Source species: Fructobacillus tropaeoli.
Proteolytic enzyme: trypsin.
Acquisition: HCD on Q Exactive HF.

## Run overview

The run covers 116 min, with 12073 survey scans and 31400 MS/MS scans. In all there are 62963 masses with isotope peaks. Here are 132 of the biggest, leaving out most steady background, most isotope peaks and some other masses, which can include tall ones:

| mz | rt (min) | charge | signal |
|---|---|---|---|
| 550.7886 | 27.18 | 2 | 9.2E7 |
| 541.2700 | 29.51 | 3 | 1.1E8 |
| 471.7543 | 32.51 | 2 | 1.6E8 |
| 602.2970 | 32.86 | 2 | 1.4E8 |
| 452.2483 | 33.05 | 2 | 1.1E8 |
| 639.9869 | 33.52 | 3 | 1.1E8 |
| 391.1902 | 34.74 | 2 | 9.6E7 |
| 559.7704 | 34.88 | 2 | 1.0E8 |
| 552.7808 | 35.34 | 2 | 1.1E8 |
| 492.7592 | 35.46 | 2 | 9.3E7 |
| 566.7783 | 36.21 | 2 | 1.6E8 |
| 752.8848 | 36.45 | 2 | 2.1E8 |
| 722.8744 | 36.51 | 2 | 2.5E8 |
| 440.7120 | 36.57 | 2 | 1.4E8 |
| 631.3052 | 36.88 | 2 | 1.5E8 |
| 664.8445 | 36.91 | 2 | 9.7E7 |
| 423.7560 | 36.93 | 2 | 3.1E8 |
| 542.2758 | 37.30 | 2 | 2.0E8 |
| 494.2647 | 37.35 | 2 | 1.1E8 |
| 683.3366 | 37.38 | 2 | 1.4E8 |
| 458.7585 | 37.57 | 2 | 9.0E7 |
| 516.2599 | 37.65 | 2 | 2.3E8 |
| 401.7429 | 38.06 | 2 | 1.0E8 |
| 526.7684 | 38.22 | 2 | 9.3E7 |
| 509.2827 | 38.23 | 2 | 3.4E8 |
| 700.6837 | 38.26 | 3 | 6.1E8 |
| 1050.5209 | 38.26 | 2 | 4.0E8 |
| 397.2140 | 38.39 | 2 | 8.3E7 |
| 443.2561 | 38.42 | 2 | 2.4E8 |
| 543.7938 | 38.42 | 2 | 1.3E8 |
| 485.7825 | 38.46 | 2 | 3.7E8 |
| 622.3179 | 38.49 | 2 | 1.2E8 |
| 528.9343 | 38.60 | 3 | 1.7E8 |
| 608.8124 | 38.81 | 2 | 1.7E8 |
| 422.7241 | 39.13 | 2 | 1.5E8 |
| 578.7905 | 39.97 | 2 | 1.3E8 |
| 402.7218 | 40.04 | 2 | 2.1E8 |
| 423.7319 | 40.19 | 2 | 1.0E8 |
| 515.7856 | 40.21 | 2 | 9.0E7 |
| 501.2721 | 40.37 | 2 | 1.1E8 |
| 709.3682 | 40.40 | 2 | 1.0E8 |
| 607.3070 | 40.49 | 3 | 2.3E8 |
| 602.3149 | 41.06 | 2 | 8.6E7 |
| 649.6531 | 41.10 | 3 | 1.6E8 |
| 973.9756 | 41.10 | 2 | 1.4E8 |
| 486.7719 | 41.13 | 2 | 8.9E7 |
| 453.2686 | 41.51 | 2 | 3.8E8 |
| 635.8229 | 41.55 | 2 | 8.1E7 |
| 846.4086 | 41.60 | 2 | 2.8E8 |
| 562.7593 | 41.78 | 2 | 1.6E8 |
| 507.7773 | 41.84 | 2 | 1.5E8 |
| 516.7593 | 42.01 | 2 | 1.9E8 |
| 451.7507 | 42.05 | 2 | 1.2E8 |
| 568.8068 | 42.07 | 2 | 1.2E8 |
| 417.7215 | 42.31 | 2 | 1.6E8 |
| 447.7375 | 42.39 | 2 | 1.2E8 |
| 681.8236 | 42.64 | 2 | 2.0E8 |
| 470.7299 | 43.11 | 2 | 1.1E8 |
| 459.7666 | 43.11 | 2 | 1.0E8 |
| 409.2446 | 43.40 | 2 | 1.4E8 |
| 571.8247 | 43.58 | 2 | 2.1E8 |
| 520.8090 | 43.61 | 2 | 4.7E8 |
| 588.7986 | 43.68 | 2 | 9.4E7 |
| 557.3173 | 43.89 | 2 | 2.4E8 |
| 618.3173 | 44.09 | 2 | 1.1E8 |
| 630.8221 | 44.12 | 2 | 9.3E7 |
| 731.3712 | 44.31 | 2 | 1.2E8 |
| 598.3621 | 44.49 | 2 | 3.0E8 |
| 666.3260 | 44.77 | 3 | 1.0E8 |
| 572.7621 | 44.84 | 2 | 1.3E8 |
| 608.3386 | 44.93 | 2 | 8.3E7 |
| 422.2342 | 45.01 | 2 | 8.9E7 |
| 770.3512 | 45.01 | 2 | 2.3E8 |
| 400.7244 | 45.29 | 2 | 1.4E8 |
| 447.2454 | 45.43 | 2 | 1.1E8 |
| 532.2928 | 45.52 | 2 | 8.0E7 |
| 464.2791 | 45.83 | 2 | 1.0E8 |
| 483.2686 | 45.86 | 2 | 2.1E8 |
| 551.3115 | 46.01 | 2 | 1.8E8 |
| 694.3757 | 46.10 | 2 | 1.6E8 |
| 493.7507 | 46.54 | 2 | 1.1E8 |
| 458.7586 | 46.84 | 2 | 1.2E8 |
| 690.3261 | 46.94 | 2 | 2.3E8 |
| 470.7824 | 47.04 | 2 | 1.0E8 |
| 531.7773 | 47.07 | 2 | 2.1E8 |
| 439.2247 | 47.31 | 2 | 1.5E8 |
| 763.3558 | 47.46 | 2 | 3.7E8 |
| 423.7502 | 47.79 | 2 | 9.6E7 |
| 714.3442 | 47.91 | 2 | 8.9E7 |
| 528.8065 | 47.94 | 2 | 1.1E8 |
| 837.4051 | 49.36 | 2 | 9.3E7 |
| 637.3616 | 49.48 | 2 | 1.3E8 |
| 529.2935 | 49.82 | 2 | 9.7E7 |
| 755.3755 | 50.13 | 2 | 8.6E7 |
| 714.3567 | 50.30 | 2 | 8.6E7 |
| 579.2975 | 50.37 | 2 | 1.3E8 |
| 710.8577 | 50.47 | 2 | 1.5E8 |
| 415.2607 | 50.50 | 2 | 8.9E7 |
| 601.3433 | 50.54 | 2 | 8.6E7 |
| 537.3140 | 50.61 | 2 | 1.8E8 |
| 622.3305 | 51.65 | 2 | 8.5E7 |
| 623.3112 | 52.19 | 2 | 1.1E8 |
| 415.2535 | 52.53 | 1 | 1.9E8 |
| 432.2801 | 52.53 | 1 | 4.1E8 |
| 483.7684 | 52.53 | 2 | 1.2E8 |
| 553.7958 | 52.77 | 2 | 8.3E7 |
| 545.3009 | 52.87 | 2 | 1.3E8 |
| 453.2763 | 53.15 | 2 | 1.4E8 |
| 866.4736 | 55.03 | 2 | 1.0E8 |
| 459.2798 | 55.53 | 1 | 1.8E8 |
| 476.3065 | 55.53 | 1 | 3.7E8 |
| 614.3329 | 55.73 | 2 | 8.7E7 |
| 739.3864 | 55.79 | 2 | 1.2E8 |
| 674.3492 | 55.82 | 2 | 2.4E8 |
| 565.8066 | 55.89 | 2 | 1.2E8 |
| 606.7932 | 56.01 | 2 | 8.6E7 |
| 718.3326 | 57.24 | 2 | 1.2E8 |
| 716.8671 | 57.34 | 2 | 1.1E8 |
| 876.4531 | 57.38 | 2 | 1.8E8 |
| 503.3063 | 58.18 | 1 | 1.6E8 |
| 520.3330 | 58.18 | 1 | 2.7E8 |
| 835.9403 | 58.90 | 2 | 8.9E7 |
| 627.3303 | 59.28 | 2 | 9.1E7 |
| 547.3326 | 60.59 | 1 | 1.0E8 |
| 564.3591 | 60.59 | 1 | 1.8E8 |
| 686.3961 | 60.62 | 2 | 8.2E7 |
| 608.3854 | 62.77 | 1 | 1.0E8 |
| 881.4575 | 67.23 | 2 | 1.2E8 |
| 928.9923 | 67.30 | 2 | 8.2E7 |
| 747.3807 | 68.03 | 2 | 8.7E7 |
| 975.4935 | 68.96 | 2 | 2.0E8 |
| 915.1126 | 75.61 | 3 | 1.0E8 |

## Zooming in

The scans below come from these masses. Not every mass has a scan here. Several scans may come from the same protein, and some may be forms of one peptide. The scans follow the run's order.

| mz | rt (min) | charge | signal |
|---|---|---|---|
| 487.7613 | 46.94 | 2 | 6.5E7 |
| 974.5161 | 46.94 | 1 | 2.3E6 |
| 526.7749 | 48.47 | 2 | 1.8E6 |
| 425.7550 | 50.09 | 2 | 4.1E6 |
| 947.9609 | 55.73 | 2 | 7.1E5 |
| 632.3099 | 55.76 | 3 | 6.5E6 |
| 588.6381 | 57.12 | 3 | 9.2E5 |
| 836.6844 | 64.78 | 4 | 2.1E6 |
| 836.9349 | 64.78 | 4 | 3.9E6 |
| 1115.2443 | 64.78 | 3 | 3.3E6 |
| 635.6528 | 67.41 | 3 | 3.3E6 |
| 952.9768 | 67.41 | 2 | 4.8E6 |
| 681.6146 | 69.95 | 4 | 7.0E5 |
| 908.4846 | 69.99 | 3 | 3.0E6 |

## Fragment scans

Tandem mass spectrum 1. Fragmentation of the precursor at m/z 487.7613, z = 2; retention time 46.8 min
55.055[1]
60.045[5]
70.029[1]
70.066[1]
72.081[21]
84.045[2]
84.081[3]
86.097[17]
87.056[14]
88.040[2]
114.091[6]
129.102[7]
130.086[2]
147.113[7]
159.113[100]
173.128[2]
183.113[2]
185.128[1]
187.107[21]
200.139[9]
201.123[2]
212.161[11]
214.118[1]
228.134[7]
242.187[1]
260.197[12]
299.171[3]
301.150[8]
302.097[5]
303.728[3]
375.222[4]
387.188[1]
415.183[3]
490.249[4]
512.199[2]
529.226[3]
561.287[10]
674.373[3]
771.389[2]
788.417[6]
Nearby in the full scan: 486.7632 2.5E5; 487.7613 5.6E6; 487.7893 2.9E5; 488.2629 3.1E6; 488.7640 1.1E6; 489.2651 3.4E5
Identified fragments: 147.11 -> y1 +K | 260.20 -> y2 +L | 375.22 -> y3 +D | 490.25 -> y4 +D | 561.29 -> y5 +A | 674.37 -> y6 +L | 788.42 -> y7 +N | 187.11 -> b2 +SV | 301.15 -> b3 +N | 129.10 -> y1-18 | 130.09 -> y1-17 | 242.19 -> y2-18 | 771.39 -> y7-17 | 60.05 -> a1 | 159.11 -> a2 | 185.13 -> int(LA) | 200.14 -> int(NL-28) | 214.12 -> int(VN) | 228.13 -> int(NL) | 299.17 -> int(NLA) | 302.10 -> int(ADD) | 415.18 -> int(LADD) | 72.08 -> imm V | 84.08 -> imm K-17 | 86.10 -> imm L/I | 87.06 -> imm N | 88.04 -> imm D
Call: SVNLADDLK
Match confidence: 99%
Next best: -

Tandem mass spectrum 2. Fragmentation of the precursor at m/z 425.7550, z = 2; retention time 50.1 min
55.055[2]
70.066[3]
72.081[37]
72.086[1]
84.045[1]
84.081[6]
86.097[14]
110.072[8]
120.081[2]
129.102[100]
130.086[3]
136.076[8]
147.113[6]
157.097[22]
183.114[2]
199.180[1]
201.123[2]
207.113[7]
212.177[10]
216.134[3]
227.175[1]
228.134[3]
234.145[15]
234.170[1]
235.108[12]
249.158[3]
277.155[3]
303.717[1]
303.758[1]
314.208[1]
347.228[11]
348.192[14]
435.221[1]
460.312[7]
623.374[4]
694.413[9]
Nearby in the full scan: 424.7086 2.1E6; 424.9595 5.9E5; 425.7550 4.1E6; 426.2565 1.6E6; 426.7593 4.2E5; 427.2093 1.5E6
Identified fragments: 147.11 -> y1 +K | 234.15 -> y2 +S | 347.23 -> y3 +L | 460.31 -> y4 +L | 623.37 -> y5 +Y | 694.41 -> y6 +A | 157.10 -> b2 +GV | 228.13 -> b3 +A | 130.09 -> y1-17 | 216.13 -> y2-18 | 129.10 -> a2 | 183.11 -> int(LS-18) | 199.18 -> int(LL-28) | 201.12 -> int(LS) | 207.11 -> int(AY-28) | 227.18 -> int(LL) | 235.11 -> int(AY) | 249.16 -> int(YL-28) | 277.16 -> int(YL) | 314.21 -> int(LLS) | 348.19 -> int(AYL) | 72.08 -> imm V | 84.08 -> imm K-17 | 86.10 -> imm L/I | 136.08 -> imm Y
Call: GVAYLLSK
Match confidence: 99%
Next best: -

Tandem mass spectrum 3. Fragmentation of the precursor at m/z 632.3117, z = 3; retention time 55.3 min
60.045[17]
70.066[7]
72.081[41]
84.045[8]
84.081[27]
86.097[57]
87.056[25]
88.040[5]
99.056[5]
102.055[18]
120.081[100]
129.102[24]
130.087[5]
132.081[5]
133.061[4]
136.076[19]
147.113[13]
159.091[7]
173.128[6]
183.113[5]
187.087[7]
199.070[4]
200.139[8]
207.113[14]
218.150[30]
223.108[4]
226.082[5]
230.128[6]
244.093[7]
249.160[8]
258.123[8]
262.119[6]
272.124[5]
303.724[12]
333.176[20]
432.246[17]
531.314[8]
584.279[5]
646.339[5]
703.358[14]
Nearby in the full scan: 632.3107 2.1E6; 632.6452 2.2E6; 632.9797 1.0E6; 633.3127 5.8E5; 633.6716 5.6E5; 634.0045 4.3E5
Identified fragments: 147.11 -> y1 +K | 218.15 -> y2 +A | 333.18 -> y3 +D | 432.25 -> y4 +V | 531.31 -> y5 +V | 646.34 -> y6 +D | 703.36 -> y7 +G | 200.14 -> b2 +KA | 129.10 -> y1-18 | 130.09 -> y1-17 | 183.11 -> b2-17 | 584.28 -> b5-18 | 226.08 -> int(NE-18) | 230.13 -> int(AW-28) | 244.09 -> int(NE) | 258.12 -> int(AW) | 262.12 -> int(FN) | 272.12 -> int(GDV) | 60.05 -> imm S | 72.08 -> imm V | 84.05 -> imm E-18 | 84.08 -> imm K-17 | 86.10 -> imm L/I | 87.06 -> imm N | 88.04 -> imm D | 102.06 -> imm E | 120.08 -> imm F | 159.09 -> imm W
Call: KAWESLSFNEGDVVDAK
Match confidence: 99%
Next best: -

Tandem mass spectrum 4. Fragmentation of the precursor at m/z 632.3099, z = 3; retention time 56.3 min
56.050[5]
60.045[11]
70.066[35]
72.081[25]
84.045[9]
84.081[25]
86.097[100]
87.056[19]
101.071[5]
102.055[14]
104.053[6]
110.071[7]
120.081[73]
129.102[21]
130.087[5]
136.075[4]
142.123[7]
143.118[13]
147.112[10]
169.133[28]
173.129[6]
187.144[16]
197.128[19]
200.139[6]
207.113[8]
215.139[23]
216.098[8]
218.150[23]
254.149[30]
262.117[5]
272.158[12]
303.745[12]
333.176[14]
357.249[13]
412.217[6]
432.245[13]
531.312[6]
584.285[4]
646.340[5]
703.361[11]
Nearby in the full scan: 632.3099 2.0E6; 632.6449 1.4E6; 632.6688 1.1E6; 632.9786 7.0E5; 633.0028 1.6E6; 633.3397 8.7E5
The same precursor as scan 3. Shared peaks include scan 3's b2, y1, y2, y3, y4, y5, y6 and y7.
Identified fragments: 147.11 -> y1 +K | 218.15 -> y2 +A | 333.18 -> y3 +D | 432.25 -> y4 +V | 531.31 -> y5 +V | 646.34 -> y6 +D | 703.36 -> y7 +G | 200.14 -> b2 +KA | 129.10 -> y1-18 | 130.09 -> y1-17 | 584.29 -> b5-18 | 262.12 -> int(FN) | 60.05 -> imm S | 72.08 -> imm V | 84.05 -> imm E-18 | 84.08 -> imm K-17 | 86.10 -> imm L/I | 87.06 -> imm N | 102.06 -> imm E | 120.08 -> imm F
Call: KAWESLSFNEGDVVDAK
Match confidence: 99%
Next best: -

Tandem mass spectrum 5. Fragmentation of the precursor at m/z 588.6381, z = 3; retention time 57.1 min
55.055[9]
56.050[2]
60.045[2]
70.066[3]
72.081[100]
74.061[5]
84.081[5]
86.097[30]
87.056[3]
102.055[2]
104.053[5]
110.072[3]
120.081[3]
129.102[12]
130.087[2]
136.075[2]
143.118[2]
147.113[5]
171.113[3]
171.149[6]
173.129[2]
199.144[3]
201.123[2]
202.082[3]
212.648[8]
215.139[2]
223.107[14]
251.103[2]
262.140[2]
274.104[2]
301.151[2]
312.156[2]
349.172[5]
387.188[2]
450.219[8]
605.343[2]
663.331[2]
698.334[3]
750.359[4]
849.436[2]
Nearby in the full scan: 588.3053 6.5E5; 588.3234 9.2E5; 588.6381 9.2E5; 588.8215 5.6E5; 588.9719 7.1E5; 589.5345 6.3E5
Identified fragments: 147.11 -> y1 +K | 74.06 -> y1^2 | 262.14 -> y2 +D | 349.17 -> y3 +S | 450.22 -> y4 +T | 663.33 -> y6 +NV | 750.36 -> y7 +S | 849.44 -> y8 +V | 130.09 -> y1-17 | 698.33 -> b7-18 | 129.10 -> a2 | 171.15 -> int(VV-28) | 173.13 -> int(TV-28) | 199.14 -> int(VV) | 201.12 -> int(TV) | 202.08 -> int(SN) | 215.14 -> int(TI) | 274.10 -> int(GDT) | 301.15 -> int(VSN) | 387.19 -> int(GDTI) | 60.05 -> imm S | 72.08 -> imm V | 84.08 -> imm K-17 | 86.10 -> imm L/I | 87.06 -> imm N | 102.06 -> imm E
Call: VGDTIETVVVSNVTSDK isolated at M+1
Match confidence: 85%
Next best: another sequence or form, probability 15%

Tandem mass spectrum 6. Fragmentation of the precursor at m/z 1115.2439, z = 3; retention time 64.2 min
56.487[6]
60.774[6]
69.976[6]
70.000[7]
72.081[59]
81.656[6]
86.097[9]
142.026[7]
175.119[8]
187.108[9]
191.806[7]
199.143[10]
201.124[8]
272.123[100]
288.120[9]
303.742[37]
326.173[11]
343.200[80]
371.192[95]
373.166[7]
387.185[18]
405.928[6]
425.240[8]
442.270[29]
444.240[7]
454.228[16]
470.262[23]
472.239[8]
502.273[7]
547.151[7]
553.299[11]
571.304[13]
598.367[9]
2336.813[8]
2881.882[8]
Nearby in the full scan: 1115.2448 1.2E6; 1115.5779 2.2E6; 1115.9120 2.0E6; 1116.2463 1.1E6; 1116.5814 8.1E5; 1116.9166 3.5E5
Identified fragments: 175.12 -> y1 +R | 598.37 -> y6 | 272.12 -> b3 +VGD | 371.19 -> b4 +V | 470.26 -> b5 +V | 571.30 -> b6 +T | 553.30 -> b6-18 | 199.14 -> int(VV) | 201.12 -> int(VT) | 288.12 -> int(TGE) | 387.19 -> int(VTGE) | 72.08 -> imm V | 86.10 -> imm L/I
Call: VGDVVTGEVLAIDNDNQAVIGLHTGEEGVVPAR
Match confidence: 60%
Next best: another sequence or form, probability 40%

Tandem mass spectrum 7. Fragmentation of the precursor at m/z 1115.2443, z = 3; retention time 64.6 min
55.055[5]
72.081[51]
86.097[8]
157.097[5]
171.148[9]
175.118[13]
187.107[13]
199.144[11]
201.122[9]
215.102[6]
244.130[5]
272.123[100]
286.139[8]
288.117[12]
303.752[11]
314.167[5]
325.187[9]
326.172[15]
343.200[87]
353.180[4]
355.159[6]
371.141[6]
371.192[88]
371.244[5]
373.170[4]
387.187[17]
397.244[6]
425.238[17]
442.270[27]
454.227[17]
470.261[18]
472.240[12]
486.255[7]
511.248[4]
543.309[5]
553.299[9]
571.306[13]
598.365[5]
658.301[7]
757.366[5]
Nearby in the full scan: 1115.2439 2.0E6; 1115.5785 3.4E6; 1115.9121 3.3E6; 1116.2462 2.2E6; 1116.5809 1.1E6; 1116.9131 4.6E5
Identified fragments: 175.12 -> y1 +R | 442.27 -> y4 +VPA | 598.37 -> y6 +GV | 157.10 -> b2 +VG | 272.12 -> b3 +D | 371.19 -> b4 +V | 470.26 -> b5 +V | 571.31 -> b6 +T | 757.37 -> b8 +GE | 353.18 -> b4-18 | 553.30 -> b6-18 | 244.13 -> a3 | 543.31 -> a6 | 171.15 -> int(VV-28) | 187.11 -> int(DV-28) | 199.14 -> int(VV) | 201.12 -> int(VT) | 215.10 -> int(DV) | 286.14 -> int(GEV) | 288.12 -> int(TGE) | 387.19 -> int(VTGE) | 72.08 -> imm V | 86.10 -> imm L/I
Call: VGDVVTGEVLAIDNDNQAVIGLHTGEEGVVPAR
Match confidence: 90%
Next best: -

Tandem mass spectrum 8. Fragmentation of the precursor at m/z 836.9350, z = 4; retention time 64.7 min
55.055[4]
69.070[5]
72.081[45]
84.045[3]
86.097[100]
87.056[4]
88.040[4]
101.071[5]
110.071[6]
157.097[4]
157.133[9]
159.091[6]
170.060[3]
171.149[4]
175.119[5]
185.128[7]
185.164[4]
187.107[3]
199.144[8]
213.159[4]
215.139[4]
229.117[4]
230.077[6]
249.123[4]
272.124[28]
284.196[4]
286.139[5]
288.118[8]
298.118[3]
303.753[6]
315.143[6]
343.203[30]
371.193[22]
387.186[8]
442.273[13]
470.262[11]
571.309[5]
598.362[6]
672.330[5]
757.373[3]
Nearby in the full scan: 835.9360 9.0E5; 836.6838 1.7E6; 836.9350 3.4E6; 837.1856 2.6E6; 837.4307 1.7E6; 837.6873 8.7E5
Identified fragments: 175.12 -> y1 +R | 343.20 -> y3 +PA | 442.27 -> y4 +V | 598.36 -> y6 +GV | 157.10 -> b2 +VG | 272.12 -> b3 +D | 371.19 -> b4 +V | 470.26 -> b5 +V | 571.31 -> b6 +T | 757.37 -> b8 +GE | 157.13 -> int(LA-28) | 171.15 -> int(VV-28) | 185.13 -> int(LA) | 185.16 -> int(VL-28) | 199.14 -> int(VV) | 213.16 -> int(VL) | 229.12 -> int(EV) | 230.08 -> int(DN) | 284.20 -> int(VLA) | 286.14 -> int(GEV) | 288.12 -> int(TGE) | 387.19 -> int(VTGE) | 72.08 -> imm V | 84.05 -> imm E-18 | 86.10 -> imm L/I | 87.06 -> imm N | 88.04 -> imm D | 101.07 -> imm Q | 110.07 -> imm H
Call: VGDVVTGEVLAIDNDNQAVIGLHTGEEGVVPAR isolated at M+1
Match confidence: 85%
Next best: another sequence or form, probability 15%

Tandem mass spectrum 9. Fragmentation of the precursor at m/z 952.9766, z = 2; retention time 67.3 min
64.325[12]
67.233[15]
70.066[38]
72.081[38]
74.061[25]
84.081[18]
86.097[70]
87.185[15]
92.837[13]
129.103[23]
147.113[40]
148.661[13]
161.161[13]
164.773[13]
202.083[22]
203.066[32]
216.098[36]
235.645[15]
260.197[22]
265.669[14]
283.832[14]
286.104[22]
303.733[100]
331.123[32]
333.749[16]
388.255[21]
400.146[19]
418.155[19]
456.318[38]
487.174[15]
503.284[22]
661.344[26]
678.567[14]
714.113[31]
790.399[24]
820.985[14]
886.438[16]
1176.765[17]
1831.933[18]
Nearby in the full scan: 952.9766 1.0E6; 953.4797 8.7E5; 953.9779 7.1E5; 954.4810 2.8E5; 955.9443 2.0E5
Identified fragments: 147.11 -> y1 +K | 260.20 -> y2 +I | 388.26 -> y3 +Q | 503.28 -> y4 +D | 661.34 -> y6 +SA | 790.40 -> y7 +E | 203.07 -> b2 +SD | 418.16 -> b4 +TN | 129.10 -> y1-18 | 886.44 -> y8-17 | 286.10 -> b3-18 | 400.15 -> b4-18 | 487.17 -> b5-18 | 331.12 -> int(DTN) | 74.06 -> imm T | 84.08 -> imm K-17 | 86.10 -> imm L/I
Call: SDTNSELLAALESADQIK
Match confidence: 90%
Next best: -

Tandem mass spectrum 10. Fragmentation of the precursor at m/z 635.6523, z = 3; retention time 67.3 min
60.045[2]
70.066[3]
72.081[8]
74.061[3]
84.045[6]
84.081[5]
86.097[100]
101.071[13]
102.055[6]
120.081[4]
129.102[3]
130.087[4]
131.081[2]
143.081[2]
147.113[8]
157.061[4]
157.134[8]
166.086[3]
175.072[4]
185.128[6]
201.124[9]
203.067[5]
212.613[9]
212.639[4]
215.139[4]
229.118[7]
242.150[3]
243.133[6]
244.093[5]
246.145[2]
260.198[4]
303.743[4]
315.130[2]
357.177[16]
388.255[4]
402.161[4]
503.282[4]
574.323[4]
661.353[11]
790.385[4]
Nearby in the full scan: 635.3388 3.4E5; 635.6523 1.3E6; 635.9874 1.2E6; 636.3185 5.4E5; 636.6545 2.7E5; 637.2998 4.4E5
The same neutral mass as scan 9, at another charge and at about the same time. The peaks in common include that scan's b2, y1, y2, y3, y4, y6 and y7.
Identified fragments: 147.11 -> y1 +K | 74.06 -> y1^2 | 260.20 -> y2 +I | 388.26 -> y3 +Q | 503.28 -> y4 +D | 574.32 -> y5 +A | 661.35 -> y6 +S | 790.39 -> y7 +E | 203.07 -> b2 +SD | 129.10 -> y1-18 | 130.09 -> y1-17 | 60.05 -> a1 | 175.07 -> a2 | 143.08 -> int(AA) | 157.13 -> int(LA-28) | 185.13 -> int(LA) | 215.14 -> int(EL-28) | 242.15 -> int(QI) | 243.13 -> int(EL) | 244.09 -> int(DQ) | 315.13 -> int(ADQ) | 357.18 -> int(DQI) | 402.16 -> int(SADQ) | 84.05 -> imm E-18 | 84.08 -> imm K-17 | 86.10 -> imm L/I | 101.07 -> imm Q | 102.06 -> imm E
Call: SDTNSELLAALESADQIK
Match confidence: 90%
Next best: -

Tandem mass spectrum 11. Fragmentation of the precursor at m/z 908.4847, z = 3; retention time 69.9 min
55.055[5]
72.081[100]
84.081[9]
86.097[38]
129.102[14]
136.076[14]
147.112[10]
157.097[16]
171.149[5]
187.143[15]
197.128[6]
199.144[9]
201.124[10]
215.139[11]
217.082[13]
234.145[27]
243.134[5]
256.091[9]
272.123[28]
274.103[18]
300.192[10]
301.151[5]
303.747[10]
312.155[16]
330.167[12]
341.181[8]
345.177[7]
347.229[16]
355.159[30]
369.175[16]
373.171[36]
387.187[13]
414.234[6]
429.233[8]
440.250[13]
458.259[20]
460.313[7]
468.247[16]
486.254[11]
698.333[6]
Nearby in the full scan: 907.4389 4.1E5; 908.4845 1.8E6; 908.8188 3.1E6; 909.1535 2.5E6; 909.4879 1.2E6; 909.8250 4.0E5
Compared with scan 2, the neutral mass is about 1872.94 Da heavier. The peaks in common include scan 2's y1, y2, y3 and y4.
Identified fragments: 147.11 -> y1 +K | 234.15 -> y2 +S | 347.23 -> y3 +L | 460.31 -> y4 +L | 157.10 -> b2 +VG | 272.12 -> b3 +D | 373.17 -> b4 +T | 486.25 -> b5 +I | 355.16 -> b4-18 | 468.25 -> b5-18 | 698.33 -> b7-18 | 129.10 -> a2 | 345.18 -> a4 | 458.26 -> a5 | 171.15 -> int(VV-28) | 187.14 -> int(TI-28) | 197.13 -> int(TI-18) | 199.14 -> int(VV) | 201.12 -> int(TV) | 215.14 -> int(TI) | 217.08 -> int(DT) | 243.13 -> int(IE) | 256.09 -> int(GDT-18) | 274.10 -> int(GDT) | 300.19 -> int(TVV) | 301.15 -> int(VSN) | 312.16 -> int(DTI-18) | 330.17 -> int(DTI) | 387.19 -> int(GDTI) | 414.23 -> int(KEGV) | 429.23 -> int(ETVV) | 72.08 -> imm V | 84.08 -> imm K-17 | 86.10 -> imm L/I | 136.08 -> imm Y
Call: VGDTIETVVVSNVTSDKEGVAYLLSK
Match confidence: 90%
Next best: -

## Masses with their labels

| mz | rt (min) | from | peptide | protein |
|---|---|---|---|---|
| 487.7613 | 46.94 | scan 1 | SVNLADDLK | Ribosomal protein S1 (RpsA) (A0ABN9YIH6) |
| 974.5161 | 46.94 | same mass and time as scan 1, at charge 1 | SVNLADDLK | Ribosomal protein S1 (RpsA) (A0ABN9YIH6) |
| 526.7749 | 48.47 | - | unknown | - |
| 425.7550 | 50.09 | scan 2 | GVAYLLSK | Ribosomal protein S1 (RpsA) (A0ABN9YIH6) |
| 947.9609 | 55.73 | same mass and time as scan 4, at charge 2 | KAWESLSFNEGDVVDAK | Ribosomal protein S1 (RpsA) (A0ABN9YIH6) |
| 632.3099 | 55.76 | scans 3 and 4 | KAWESLSFNEGDVVDAK | Ribosomal protein S1 (RpsA) (A0ABN9YIH6) |
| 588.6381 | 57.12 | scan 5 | VGDTIETVVVSNVTSDK isolated at M+1 | Ribosomal protein S1 (RpsA) (A0ABN9YIH6) |
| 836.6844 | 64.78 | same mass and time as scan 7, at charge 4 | VGDVVTGEVLAIDNDNQAVIGLHTGEEGVVPAR | Ribosomal protein S1 (RpsA) (A0ABN9YIH6) |
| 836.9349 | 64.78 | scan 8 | VGDVVTGEVLAIDNDNQAVIGLHTGEEGVVPAR isolated at M+1 | Ribosomal protein S1 (RpsA) (A0ABN9YIH6) |
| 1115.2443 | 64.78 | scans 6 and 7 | VGDVVTGEVLAIDNDNQAVIGLHTGEEGVVPAR | Ribosomal protein S1 (RpsA) (A0ABN9YIH6) |
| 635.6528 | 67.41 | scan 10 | SDTNSELLAALESADQIK | Ribosomal protein S1 (RpsA) (A0ABN9YIH6) |
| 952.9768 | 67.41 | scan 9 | SDTNSELLAALESADQIK | Ribosomal protein S1 (RpsA) (A0ABN9YIH6) |
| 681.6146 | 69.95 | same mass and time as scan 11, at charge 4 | VGDTIETVVVSNVTSDKEGVAYLLSK | Ribosomal protein S1 (RpsA) (A0ABN9YIH6) |
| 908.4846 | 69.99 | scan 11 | VGDTIETVVVSNVTSDKEGVAYLLSK | Ribosomal protein S1 (RpsA) (A0ABN9YIH6) |

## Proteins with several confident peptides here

- Scans 1, 2, 3, 4, 5, 7, 8, 9, 10 and 11: 7 peptides of Ribosomal protein S1 (RpsA) (R53137_KAKDMLNK_00085, A0ABN9YIH6). These scans cover residues 2-52, 59-93 and 100-116 of its 396 residues. Scan 6 may belong here too.